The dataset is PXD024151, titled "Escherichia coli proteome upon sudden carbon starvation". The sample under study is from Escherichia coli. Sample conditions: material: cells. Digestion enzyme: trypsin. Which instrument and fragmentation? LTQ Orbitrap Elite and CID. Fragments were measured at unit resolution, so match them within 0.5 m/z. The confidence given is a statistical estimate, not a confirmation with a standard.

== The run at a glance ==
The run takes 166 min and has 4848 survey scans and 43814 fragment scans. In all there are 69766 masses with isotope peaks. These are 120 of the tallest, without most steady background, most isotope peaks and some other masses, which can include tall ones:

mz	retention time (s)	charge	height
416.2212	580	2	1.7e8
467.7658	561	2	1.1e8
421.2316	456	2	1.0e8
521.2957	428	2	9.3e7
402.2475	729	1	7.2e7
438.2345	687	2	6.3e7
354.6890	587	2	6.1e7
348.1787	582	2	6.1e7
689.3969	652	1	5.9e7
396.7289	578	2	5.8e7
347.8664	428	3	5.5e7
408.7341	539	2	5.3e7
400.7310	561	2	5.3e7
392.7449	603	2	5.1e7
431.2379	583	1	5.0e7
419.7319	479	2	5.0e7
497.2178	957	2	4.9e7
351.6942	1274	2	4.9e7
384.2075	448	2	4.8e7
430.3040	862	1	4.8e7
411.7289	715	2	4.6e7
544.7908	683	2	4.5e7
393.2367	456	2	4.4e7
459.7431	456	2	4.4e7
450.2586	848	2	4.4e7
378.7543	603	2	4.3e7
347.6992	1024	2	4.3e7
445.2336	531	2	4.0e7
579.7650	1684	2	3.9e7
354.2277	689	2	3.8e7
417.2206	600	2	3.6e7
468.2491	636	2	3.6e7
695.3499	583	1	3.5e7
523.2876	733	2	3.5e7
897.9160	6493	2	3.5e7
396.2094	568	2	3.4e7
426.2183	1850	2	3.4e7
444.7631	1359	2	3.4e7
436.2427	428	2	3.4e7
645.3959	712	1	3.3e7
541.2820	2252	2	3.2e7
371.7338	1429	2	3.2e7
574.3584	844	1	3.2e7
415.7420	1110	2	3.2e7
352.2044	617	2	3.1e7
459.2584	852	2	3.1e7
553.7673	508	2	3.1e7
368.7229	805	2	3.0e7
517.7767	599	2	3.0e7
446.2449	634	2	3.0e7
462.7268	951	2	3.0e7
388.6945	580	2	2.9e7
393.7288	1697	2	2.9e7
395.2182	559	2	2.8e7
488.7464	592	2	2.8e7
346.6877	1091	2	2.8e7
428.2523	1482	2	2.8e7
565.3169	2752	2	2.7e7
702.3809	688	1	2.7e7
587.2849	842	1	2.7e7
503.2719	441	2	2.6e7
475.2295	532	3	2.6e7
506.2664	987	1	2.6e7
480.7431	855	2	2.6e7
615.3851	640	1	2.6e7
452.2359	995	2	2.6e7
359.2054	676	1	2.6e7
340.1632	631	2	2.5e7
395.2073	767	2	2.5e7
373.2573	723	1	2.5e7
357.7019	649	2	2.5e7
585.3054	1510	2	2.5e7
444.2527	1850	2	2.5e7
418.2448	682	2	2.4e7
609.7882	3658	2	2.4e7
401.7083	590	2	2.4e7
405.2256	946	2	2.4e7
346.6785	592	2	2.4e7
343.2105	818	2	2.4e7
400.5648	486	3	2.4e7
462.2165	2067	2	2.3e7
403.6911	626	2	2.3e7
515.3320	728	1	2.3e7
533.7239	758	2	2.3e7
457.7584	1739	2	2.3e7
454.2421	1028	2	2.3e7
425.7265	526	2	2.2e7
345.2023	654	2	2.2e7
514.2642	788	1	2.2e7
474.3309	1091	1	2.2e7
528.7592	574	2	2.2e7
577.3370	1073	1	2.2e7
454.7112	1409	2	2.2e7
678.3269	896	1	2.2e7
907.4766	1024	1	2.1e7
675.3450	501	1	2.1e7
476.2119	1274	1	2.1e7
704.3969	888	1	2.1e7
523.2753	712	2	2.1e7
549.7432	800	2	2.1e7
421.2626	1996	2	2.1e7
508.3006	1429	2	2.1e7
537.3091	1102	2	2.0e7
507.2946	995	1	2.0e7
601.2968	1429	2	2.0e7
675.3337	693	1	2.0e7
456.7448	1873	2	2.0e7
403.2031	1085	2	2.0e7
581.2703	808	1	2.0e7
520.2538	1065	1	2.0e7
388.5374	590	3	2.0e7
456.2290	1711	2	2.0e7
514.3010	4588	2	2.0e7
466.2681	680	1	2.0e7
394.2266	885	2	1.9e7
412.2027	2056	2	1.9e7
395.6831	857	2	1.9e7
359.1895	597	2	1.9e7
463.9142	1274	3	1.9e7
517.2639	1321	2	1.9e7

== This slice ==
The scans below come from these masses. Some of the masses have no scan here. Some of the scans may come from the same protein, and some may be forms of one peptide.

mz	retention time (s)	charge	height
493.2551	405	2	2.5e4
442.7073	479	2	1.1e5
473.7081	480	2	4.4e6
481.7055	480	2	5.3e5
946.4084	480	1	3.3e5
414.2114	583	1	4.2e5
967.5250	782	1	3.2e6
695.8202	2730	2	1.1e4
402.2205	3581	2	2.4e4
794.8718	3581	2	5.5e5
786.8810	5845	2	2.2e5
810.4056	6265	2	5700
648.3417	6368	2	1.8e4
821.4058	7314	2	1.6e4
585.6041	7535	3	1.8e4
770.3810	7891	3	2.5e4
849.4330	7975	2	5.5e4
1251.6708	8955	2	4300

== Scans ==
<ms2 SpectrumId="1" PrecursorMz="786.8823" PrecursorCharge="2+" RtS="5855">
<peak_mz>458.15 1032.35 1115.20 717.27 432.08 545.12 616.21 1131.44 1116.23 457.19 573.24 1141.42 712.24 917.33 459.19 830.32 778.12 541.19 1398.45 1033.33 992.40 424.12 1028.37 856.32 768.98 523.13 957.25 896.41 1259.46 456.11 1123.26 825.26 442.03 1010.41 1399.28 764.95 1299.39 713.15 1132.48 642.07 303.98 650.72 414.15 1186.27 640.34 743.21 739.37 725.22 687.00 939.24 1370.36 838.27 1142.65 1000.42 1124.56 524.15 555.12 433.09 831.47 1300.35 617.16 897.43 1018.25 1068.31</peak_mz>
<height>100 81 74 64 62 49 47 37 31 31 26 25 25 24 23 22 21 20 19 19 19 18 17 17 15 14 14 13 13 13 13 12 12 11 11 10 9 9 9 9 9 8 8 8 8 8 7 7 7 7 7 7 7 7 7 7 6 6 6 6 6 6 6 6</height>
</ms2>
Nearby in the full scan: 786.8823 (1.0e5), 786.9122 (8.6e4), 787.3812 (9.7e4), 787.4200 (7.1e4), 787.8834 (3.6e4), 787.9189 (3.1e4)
Possible sequences: no peptide assigned

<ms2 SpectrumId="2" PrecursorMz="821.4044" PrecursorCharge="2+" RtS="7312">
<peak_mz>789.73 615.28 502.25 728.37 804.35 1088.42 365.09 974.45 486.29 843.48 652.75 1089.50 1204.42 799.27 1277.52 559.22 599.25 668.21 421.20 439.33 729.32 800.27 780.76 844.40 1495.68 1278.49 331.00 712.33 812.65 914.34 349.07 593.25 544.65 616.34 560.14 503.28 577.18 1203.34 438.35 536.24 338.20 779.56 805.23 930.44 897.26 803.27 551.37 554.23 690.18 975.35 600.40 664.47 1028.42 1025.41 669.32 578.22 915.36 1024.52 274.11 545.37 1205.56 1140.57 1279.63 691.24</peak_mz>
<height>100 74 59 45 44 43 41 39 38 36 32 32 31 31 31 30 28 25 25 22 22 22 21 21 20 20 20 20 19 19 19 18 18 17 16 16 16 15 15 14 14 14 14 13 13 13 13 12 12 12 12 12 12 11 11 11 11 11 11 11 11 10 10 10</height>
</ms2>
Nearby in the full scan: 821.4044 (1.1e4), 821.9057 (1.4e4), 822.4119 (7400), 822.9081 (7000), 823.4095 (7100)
Possible sequences:
- (-17.03)-QLLTDNMDILHAM(+15.99)K	0.99
From: ATP-dependent zinc metalloprotease FtsH (ftsH, P0AAI3)
Peak annotations: y(3) +AM(+15.99)K (365.09), y(4) +H (502.25), y(5) +L (615.28), y(6) +I (728.37), y(7) +D (843.48), y(8) +M (974.45), y(9) +N (1088.42), y(9)++ (544.65), y(10) +D (1203.34), y(11)++ +T (652.75), b(3) +(-17.03)-QLL (338.20), b(4) +T (439.33), b(5) +D (554.23), b(6) +N (668.21), b(7) +M (799.27), b(8) +D (914.34), b(10) +IL (1140.57), b(11) +H (1277.52), b(13) +AM(+15.99) (1495.68), b(4)-H2O (421.20), b(5)-H2O (536.24), b(8)-NH3 (897.26), precursor-H2O++ (812.65), y(4) iso1 (503.28), y(5) iso1 (616.34), b(6) iso1 (669.32), y(6) iso1 (729.32), y(7) iso1 (844.40), b(8) iso1 (915.36), y(8) iso1 (975.35), y(9) iso1 (1089.50), b(11) iso1 (1278.49)

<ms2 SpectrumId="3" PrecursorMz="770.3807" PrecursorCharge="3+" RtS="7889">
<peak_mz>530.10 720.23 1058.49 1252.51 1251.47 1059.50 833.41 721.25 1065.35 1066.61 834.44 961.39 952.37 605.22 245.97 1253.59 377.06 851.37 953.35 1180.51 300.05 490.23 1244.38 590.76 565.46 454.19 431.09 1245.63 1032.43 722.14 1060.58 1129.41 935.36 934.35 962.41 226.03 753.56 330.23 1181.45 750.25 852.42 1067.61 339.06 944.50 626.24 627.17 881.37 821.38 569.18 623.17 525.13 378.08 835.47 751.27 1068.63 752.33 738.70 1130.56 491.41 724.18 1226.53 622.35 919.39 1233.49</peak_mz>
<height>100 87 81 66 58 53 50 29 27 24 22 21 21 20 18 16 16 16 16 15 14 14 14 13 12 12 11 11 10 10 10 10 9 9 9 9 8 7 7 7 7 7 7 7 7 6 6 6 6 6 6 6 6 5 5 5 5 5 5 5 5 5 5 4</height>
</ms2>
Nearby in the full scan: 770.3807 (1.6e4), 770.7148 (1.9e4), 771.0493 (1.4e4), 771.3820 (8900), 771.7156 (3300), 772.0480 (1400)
Possible sequences:
- DALMKYETIDAPQIDDLMAR	0.99
From: ATP-dependent zinc metalloprotease FtsH (ftsH, P0AAI3)
Peak annotations: y(3) +MAR (377.06), y(4) +L (490.23), y(5) +D (605.22), y(6) +D (720.23), y(7) +I (833.41), y(8) +Q (961.39), y(9) +P (1058.49), y(9)++ (530.10), y(10) +A (1129.41), y(10)++ (565.46), y(11) +D (1244.38), y(11)++ (623.17), b(3) +DAL (300.05), b(4) +M (431.09), b(7) +KYE (851.37), b(8) +T (952.37), b(9) +I (1065.35), b(10) +D (1180.51), b(10)++ (590.76), b(11) +A (1251.47), b(11)++ (626.24), b(13)++ +PQ (738.70), b(18)++ (1032.43), y(11)-H2O (1226.53), b(8)-H2O (934.35), b(8)-NH3 (935.36), b(11)-H2O (1233.49), y(2) or y(4)++ (245.97), y(3) iso1 (378.08), y(4) iso1 (491.41), y(6) iso1 (721.25), y(7) iso1 (834.44), b(7) iso1 (852.42), b(8) iso1 (953.35), y(8) iso1 (962.41), y(9) iso1 (1059.50), y(10) iso1 (1130.56), b(10) iso1 (1181.45)

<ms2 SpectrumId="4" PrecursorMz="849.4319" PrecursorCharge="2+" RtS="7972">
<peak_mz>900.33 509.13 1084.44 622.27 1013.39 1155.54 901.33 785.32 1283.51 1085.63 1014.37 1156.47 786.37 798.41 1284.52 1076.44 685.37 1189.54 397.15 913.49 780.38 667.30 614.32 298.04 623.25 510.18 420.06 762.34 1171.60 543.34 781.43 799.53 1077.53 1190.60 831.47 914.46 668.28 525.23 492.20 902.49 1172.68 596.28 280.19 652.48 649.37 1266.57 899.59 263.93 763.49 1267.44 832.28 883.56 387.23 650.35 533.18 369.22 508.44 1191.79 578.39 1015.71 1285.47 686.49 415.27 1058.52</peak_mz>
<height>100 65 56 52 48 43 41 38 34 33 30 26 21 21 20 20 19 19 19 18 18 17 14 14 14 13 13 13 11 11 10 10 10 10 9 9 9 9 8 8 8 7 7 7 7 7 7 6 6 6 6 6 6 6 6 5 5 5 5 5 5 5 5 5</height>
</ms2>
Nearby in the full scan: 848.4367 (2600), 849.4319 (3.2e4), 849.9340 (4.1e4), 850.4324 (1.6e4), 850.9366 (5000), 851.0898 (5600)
Possible sequences:
- ITTVQAAIDYIN(-17.03)GHQA	0.45
- ITTVQAAIDYINGHQ(-17.03)A	0.30
- other	0.25
Too few site-determining ions to place the modification firmly.
From: Acyl carrier protein (acpP, P0A6B0), if the peptide is right
Peak annotations, assuming the first: y(5) (509.13), y(6) +I (622.27), y(7) +Y (785.32), y(8) +D (900.33), y(9) +I (1013.39), y(10) +A (1084.44), y(11) +A (1155.54), y(11)++ (578.39), y(12) +Q (1283.51), b(4) (415.27), b(5) +Q (543.34), b(6) +A (614.32), b(7) +A (685.37), b(8) +I (798.41), b(9) +D (913.49), b(10) +Y (1076.44), b(11) +I (1189.54), y(5)-NH3 (492.20), y(12)-NH3 (1266.57), b(3)-H2O (298.04), b(4)-H2O (397.15), b(5)-H2O (525.23), b(6)-H2O (596.28), b(7)-H2O (667.30), b(8)-H2O (780.38), b(10)-H2O (1058.52), b(11)-H2O (1171.60), a(4) (387.23), y(5) iso1 (510.18), y(6) iso1 (623.25), b(7) iso1 (686.49), y(7) iso1 (786.37), b(8) iso1 (799.53), y(8) iso1 (901.33), b(9) iso1 (914.46), y(9) iso1 (1014.37), b(10) iso1 (1077.53), y(10) iso1 (1085.63), y(11) iso1 (1156.47), b(11) iso1 (1190.60), y(12)-NH3 iso1 (1267.44), y(12) iso1 (1284.52)

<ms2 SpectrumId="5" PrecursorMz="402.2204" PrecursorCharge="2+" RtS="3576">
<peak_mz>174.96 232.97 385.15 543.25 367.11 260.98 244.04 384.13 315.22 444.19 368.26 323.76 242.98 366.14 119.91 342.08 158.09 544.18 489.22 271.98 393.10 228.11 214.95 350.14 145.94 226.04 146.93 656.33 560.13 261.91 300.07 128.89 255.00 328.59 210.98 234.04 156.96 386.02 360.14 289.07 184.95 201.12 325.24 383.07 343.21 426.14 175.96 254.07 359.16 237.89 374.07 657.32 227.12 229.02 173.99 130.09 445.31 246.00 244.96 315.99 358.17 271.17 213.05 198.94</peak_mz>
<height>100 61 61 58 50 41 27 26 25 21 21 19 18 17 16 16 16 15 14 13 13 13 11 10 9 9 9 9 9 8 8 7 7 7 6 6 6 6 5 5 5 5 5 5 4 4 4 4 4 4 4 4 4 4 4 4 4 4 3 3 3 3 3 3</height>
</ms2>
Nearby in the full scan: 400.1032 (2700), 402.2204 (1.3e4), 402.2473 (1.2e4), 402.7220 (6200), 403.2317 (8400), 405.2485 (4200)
Possible sequences:
- (+26.02)-FSVEAPK	0.65
- other	0.35
From: Large ribosomal subunit protein uL4 (rplD, P60725), if the peptide is right
Peak annotations: y(2) +PK (244.04), y(3) +A (315.22), y(4) +E (444.19), y(5) +V (543.25), b(1) +(+26.02)-F (173.99), b(2) +S (260.98), b(3) +V (360.14), b(4) +E (489.22), b(5) +A (560.13), y(2)-H2O (226.04), y(4)-H2O (426.14), b(2)-H2O (242.98), b(3)-H2O (342.08), a(1) (145.94), a(2) (232.97), precursor-H2O++ (393.10), imm F (119.91), y(4) iso1 (445.31), y(5) iso1 (544.18)

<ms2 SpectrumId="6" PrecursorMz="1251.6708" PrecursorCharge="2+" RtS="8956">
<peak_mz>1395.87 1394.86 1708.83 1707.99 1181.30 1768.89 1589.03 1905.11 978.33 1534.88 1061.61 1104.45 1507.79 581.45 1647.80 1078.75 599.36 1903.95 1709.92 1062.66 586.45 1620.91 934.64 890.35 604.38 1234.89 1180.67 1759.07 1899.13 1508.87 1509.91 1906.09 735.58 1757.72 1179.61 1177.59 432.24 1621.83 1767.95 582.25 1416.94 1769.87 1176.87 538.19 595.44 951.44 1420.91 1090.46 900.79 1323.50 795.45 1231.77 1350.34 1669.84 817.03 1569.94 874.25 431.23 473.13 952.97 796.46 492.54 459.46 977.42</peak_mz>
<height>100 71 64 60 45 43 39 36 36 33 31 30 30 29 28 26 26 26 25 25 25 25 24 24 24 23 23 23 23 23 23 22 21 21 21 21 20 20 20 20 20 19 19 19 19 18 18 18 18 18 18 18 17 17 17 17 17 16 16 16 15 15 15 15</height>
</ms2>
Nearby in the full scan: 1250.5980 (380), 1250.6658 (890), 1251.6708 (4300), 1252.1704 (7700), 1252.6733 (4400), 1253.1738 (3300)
Possible sequences:
- (+26.02)-DATGIDPVSLIAFDKVVMTADAVK	0.25
- other	0.75
From: Large ribosomal subunit protein uL4 (rplD, P60725), if the peptide is right
Peak annotations: y(4) (432.24), y(6) +TA (604.38), y(10) (1061.61), y(13) +AFD (1394.86), y(14) +I (1507.79), y(15) +L (1620.91), y(16) +S (1707.99), y(18) +PV (1903.95), y(23)++ (1181.30), b(6) (599.36), b(8) +PV (795.45), b(12) (1179.61), b(15) +FDK (1569.94), b(17) +VV (1767.95), b(18) +M (1899.13), y(6)-H2O (586.45), y(10) iso1 (1062.66), y(14) iso1 (1508.87), y(15) iso1 (1621.83), y(16) iso1 (1708.83), y(18) iso1 (1905.11)

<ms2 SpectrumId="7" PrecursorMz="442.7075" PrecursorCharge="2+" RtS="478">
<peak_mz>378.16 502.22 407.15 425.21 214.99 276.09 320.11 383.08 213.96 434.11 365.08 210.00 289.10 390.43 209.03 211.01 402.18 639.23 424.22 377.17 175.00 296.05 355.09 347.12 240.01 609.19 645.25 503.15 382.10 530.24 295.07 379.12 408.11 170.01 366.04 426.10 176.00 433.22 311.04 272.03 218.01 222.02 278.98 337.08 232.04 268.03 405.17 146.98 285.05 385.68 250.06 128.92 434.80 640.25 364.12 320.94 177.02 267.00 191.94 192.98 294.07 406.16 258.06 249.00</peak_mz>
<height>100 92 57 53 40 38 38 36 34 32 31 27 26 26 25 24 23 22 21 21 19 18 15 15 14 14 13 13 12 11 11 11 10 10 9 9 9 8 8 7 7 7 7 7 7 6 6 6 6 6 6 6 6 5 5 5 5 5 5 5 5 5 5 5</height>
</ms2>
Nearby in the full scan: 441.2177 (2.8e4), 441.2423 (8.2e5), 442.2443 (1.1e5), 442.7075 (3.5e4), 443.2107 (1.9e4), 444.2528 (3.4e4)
Possible sequences:
- NMHPETR	0.99
From: Murein DD-endopeptidase MepS/Murein LD-carboxypeptidase (mepS, P0AFV6)
Peak annotations: y(1) +R (175.00), y(2) +T (276.09), y(3) +E (405.17), y(4) +P (502.22), y(5) +H (639.23), y(5)++ (320.11), y(6)++ +M (385.68), b(3) +NMH (383.08), b(5) +PE (609.19), y(2)-H2O (258.06), b(3)-H2O (365.08), a(2) (218.01), a(3) (355.09), precursor-H2O++ (434.11), y(4) iso1 (503.15), y(5) iso1 (640.25)

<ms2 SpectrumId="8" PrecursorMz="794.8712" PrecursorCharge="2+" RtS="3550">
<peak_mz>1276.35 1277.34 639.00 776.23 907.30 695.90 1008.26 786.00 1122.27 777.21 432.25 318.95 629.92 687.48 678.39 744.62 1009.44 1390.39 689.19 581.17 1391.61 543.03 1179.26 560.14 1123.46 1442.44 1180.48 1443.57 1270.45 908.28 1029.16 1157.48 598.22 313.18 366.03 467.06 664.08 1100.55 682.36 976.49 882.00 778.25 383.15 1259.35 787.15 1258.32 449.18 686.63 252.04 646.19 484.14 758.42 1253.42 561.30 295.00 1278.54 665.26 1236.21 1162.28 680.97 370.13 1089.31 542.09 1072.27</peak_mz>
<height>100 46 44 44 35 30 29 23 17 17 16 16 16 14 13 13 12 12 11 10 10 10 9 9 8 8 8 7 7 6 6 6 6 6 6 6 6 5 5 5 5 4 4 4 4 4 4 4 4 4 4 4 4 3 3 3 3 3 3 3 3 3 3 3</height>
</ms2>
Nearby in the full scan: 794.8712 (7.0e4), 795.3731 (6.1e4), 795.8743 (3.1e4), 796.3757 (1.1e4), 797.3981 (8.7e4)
Possible sequences:
- TPNPGNTMSEQLGDK	0.99
From: ATP-dependent zinc metalloprotease FtsH (ftsH, P0AAI3)
Peak annotations: y(3) +GDK (318.95), y(4) +L (432.25), y(5) +Q (560.14), y(6) +E (689.19), y(7) +S (776.23), y(8) +M (907.30), y(9) +T (1008.26), y(10) +N (1122.27), y(11) +G (1179.26), y(12) +P (1276.35), y(12)++ (639.00), y(13) +N (1390.39), y(13)++ (695.90), y(14)++ +P (744.62), b(5) (467.06), b(6) +N (581.17), b(10) (1029.16), b(11) +Q (1157.48), b(12) +L (1270.45), b(14) +GD (1442.44), y(5)-H2O (542.09), y(5)-NH3 (543.03), y(11)-NH3 (1162.28), y(12)-H2O (1258.32), y(12)-NH3 (1259.35), y(12)-H2O++ (629.92), b(3)-H2O (295.00), b(5)-H2O (449.18), b(7)-H2O (664.08), b(12)-NH3 (1253.42), precursor-H2O++ (786.00), y(5) iso1 (561.30), y(7) iso1 (777.21), y(8) iso1 (908.28), y(9) iso1 (1009.44), y(10) iso1 (1123.46), y(12) iso1 (1277.34), b(14) iso1 (1443.57)

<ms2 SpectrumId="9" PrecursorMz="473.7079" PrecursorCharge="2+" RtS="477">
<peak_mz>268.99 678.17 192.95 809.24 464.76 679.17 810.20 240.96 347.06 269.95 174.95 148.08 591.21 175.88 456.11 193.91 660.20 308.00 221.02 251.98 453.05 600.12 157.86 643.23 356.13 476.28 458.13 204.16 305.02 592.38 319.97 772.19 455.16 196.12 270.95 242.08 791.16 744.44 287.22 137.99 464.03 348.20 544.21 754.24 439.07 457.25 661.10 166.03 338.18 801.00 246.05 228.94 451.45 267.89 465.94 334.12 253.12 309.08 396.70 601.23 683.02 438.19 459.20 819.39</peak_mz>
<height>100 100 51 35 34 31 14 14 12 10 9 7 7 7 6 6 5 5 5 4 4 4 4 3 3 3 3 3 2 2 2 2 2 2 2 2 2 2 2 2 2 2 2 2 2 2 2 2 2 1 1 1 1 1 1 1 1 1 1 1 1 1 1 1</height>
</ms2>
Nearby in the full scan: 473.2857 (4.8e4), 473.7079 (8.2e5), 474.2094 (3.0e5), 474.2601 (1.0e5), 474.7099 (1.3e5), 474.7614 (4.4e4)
Possible sequences:
- HMSDETAR	0.99
From: ATP-dependent zinc metalloprotease FtsH (ftsH, P0AAI3)
Peak annotations: y(1) +R (174.95), y(3) +TA (347.06), y(4) +E (476.28), y(5) +D (591.21), y(6) +S (678.17), y(7) +M (809.24), b(2) +HM (268.99), b(3) +S (356.13), b(5) +DE (600.12), b(7) +TA (772.19), y(4)-H2O (458.13), y(6)-H2O (660.20), b(2)-NH3 (251.98), b(4)-H2O (453.05), a(2) (240.96), precursor-H2O++ (464.76), y(4)-H2O iso1 (459.20), y(5) iso1 (592.38), b(5) iso1 (601.23), y(6)-H2O iso1 (661.10), y(6) iso1 (679.17), y(7) iso1 (810.20)

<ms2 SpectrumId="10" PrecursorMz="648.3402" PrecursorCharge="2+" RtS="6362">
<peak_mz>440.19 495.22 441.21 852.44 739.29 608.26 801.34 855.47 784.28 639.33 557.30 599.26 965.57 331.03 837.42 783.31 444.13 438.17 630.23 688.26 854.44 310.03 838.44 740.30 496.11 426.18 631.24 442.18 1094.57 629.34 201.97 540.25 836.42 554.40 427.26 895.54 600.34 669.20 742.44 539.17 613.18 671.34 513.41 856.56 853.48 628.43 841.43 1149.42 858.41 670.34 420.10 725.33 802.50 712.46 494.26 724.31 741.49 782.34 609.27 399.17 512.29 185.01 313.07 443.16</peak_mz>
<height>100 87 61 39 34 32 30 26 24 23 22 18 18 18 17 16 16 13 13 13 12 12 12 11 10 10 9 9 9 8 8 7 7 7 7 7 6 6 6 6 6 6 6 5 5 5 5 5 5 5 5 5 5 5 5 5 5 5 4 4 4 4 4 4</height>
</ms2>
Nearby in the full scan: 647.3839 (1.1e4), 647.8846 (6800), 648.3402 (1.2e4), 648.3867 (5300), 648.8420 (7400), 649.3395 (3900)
Possible sequences:
- NSELLMLGQYK	0.99
From: Cell shape-determining protein MreC (mreC, P16926)
Peak annotations: y(2) +YK (310.03), y(3) +Q (438.17), y(4) +G (495.22), y(5) +L (608.26), y(6) +M (739.29), y(7) +L (852.44), y(8) +L (965.57), y(9) +E (1094.57), b(2) +NS (201.97), b(3) +E (331.03), b(4) +L (444.13), b(5) +L (557.30), b(6) +M (688.26), b(7) +L (801.34), b(8) +G (858.41), b(10) +QY (1149.42), y(3)-H2O (420.10), b(2)-NH3 (185.01), b(3)-H2O (313.07), b(4)-H2O (426.18), b(5)-H2O (539.17), b(5)-NH3 (540.25), b(6)-NH3 (671.34), b(7)-H2O (783.31), b(7)-NH3 (784.28), b(8)-NH3 (841.43), precursor-H2O++ (639.33), y(4) iso1 (496.11), y(5) iso1 (609.27), y(6) iso1 (740.30), b(7) iso1 (802.50), y(7) iso1 (853.48)

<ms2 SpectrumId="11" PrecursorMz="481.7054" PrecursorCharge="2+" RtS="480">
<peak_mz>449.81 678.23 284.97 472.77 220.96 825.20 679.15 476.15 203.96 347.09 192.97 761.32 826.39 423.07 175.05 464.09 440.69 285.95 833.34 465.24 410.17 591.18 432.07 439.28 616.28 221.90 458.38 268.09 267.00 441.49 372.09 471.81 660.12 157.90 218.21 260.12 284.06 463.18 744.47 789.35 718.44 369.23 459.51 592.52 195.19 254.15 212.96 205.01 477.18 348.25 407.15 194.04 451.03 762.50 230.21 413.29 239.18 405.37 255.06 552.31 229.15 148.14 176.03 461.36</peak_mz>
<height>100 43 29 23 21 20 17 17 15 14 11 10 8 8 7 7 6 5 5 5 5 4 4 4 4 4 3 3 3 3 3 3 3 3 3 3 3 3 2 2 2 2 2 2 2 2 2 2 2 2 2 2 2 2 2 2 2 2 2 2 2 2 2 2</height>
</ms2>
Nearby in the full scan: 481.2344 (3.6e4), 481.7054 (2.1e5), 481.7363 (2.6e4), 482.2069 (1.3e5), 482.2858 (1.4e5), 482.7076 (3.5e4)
Against scan 9, this peptide measures about 16.00 Da heavier. Shared peaks include scan 9's y(1), y(3), y(4), y(5) and y(6). Moved by the same mass: that scan's b(2) to 284.97, b(3) to 372.09, y(7) to 825.20.
Possible sequences:
- HM(+15.99)SDETAR	0.99
From: ATP-dependent zinc metalloprotease FtsH (ftsH, P0AAI3)
Peak annotations: y(1) +R (175.05), y(3) +TA (347.09), y(4) +E (476.15), y(5) +D (591.18), y(6) +S (678.23), y(7) +M(+15.99) (825.20), b(2) +HM(+15.99) (284.97), b(3) +S (372.09), y(6)-H2O (660.12), b(2)-H2O (267.00), precursor-H2O++ (472.77), y(4) iso1 (477.18), y(6) iso1 (679.15), y(7) iso1 (826.39)

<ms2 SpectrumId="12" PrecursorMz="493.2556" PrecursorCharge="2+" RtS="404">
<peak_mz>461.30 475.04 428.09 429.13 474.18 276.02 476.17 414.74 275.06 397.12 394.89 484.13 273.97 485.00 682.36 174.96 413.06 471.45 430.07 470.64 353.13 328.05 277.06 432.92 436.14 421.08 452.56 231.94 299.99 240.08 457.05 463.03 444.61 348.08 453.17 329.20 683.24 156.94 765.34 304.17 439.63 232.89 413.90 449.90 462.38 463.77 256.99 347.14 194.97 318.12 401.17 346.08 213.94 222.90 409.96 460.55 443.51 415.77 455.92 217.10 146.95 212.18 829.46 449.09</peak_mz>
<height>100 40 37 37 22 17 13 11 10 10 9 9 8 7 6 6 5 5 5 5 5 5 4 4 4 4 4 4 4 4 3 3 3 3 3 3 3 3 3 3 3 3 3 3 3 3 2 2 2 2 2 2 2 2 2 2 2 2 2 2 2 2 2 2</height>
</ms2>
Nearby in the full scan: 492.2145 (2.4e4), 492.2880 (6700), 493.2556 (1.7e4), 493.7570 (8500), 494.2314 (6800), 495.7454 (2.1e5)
Possible sequences:
- RM(+15.99)PPANQR	0.90
From: ATP-dependent RNA helicase RhlB (rhlB, Q8XAT4)
Peak annotations: y(6) (682.36), y(7) +M(+15.99) (829.46), b(2) +RM(+15.99) (304.17), b(3) +P (401.17), a(2) (276.02), precursor-H2O++ (484.13)

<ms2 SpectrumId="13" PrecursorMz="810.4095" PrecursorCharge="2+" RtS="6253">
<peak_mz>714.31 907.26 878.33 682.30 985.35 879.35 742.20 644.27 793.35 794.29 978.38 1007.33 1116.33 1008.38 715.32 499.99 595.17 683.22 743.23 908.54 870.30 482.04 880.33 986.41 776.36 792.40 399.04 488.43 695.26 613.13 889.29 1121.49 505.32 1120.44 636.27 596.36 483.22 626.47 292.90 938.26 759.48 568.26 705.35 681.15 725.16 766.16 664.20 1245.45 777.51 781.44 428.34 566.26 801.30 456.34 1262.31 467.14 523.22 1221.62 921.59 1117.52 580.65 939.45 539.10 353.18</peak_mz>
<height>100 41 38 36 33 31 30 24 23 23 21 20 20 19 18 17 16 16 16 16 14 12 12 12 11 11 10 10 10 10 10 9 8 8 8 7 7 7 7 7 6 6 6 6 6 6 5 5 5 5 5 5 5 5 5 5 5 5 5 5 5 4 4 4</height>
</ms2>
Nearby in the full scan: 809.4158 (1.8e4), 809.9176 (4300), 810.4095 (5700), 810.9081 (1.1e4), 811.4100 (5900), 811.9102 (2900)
Possible sequences:
- (+26.02)-NEETLEPVPYFQK	0.85
- other	0.15
From: Uracil phosphoribosyltransferase (upp, P0A8F2)
Peak annotations: y(5) (682.30), y(6) +V (781.44), y(7) +P (878.33), y(8) +E (1007.33), y(9) +L (1120.44), y(10) +T (1221.62), b(3) +(+26.02)-NEE (399.04), b(4) +T (499.99), b(5) +L (613.13), b(6) +E (742.20), b(8) +PV (938.26), y(4)-NH3 (568.26), y(5)-H2O (664.20), b(4)-H2O (482.04), b(5)-H2O (595.17), b(6)-NH3 (725.16), precursor-H2O++ (801.30), b(5)-H2O iso1 (596.36), y(5) iso1 (683.22), b(6) iso1 (743.23), b(8) iso1 (939.45)

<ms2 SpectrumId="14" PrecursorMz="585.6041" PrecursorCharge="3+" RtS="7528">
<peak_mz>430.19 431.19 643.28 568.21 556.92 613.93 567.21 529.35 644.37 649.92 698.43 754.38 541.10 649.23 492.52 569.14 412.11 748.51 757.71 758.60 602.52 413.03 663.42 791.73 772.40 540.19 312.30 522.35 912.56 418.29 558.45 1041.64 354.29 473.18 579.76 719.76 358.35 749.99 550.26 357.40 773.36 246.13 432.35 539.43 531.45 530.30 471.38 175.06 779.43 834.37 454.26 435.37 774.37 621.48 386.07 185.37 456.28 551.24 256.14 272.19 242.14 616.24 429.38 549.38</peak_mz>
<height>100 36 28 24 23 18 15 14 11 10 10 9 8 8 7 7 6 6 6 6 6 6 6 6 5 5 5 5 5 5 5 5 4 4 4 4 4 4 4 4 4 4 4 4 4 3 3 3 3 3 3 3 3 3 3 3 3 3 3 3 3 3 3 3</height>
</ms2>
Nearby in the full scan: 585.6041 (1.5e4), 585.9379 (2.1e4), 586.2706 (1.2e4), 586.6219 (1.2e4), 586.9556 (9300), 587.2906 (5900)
Possible sequences:
- AGLGMMDGVLENVPSAR and a calcium ion in place of two protons (+37.947 Da), position not fixed by the fragments	0.90
From: Uracil phosphoribosyltransferase (upp, P0A8F2)
Peak annotations: y(1) +R (175.06), y(2) +A (246.13), y(5) +VPS (529.35), y(6) +N (643.28), y(7) +E (772.40), y(10) +GVL (1041.64), b(3) +AGL (242.14), b(8)++ (386.07), b(11)++ +VLE (556.92), b(12)++ +N (613.93), y(7)-H2O (754.38), y(4) or b(5) (430.19), y(5) iso1 (530.30), y(6) iso1 (644.37)

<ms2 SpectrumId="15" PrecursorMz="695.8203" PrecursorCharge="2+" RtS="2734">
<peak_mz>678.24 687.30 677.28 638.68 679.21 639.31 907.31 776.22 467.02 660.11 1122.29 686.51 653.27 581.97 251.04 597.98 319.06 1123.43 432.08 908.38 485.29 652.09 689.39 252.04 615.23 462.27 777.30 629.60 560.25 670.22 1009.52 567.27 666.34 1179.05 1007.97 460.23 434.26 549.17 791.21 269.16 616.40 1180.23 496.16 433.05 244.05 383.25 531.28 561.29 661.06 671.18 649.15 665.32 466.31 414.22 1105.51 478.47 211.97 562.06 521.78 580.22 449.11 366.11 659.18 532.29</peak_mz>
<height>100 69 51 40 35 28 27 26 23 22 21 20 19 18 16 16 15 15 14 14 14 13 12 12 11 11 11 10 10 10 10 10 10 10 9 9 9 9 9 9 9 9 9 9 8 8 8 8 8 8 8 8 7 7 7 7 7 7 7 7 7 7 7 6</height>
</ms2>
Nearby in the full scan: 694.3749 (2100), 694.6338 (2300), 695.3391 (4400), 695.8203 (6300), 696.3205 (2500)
Against scan 8, this peptide measures about 198.10 Da lighter. The peaks in common include scan 8's y(3), y(4), y(5), y(6), y(7), y(8), y(10) and y(12)++. Moved by the same mass: scan 8's b(5) to 269.16 (b(3) here), b(6) to 383.25 (b(4) here).
Possible sequences:
- NPGNTMSEQLGDK	0.99
From: ATP-dependent zinc metalloprotease FtsH (ftsH, P0AAI3)
Peak annotations: y(3) +GDK (319.06), y(4) +L (432.08), y(5) +Q (560.25), y(6) +E (689.39), y(7) +S (776.22), y(8) +M (907.31), y(10) +NT (1122.29), y(12)++ +PG (638.68), b(2) +NP (211.97), b(3) +G (269.16), b(4) +N (383.25), b(6) +TM (615.23), y(2)-H2O (244.05), y(4)-H2O (414.22), y(10)-NH3 (1105.51), b(3)-H2O (251.04), b(4)-NH3 (366.11), b(5)-H2O (466.31), b(5)-NH3 (467.02), y(7) iso1 (777.30), y(8) iso1 (908.38), y(10) iso1 (1123.43)

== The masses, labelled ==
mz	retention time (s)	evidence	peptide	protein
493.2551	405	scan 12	RM(+15.99)PPANQR	rhlB
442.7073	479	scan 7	NMHPETR	mepS
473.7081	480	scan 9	HMSDETAR	ftsH
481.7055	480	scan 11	HM(+15.99)SDETAR	ftsH
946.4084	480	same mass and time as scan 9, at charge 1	HMSDETAR	ftsH
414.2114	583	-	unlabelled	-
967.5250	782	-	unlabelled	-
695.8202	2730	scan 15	NPGNTMSEQLGDK	ftsH
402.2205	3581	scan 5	(+26.02)-FSVEAPK (uncertain)	rplD, if the peptide is right
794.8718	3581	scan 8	TPNPGNTMSEQLGDK	ftsH
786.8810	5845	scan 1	unlabelled	-
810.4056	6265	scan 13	(+26.02)-NEETLEPVPYFQK	upp
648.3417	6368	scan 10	NSELLMLGQYK	mreC
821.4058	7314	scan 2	(-17.03)-QLLTDNMDILHAM(+15.99)K	ftsH
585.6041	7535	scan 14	AGLGMMDGVLENVPSAR + a calcium ion in place of two protons (+37.947 Da) (site open)	upp
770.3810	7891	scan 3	DALMKYETIDAPQIDDLMAR	ftsH
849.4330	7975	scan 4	ITTVQAAIDYIN(-17.03)GHQA (only a guess)	acpP, if the peptide is right
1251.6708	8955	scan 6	(+26.02)-DATGIDPVSLIAFDKVVMTADAVK (only a guess)	rplD, if the peptide is right

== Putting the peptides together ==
- Scans 2, 3, 8, 9, 11 and 15: 5 peptides of ATP-dependent zinc metalloprotease FtsH (ftsH, P0AAI3). These scans cover residues 536-543, 562-595 and 630-644 of its 644 residues.
- Scans 13 and 14: 2 peptides of Uracil phosphoribosyltransferase (upp, P0A8F2). These scans cover residues 79-95 and 104-116 of its 208 residues.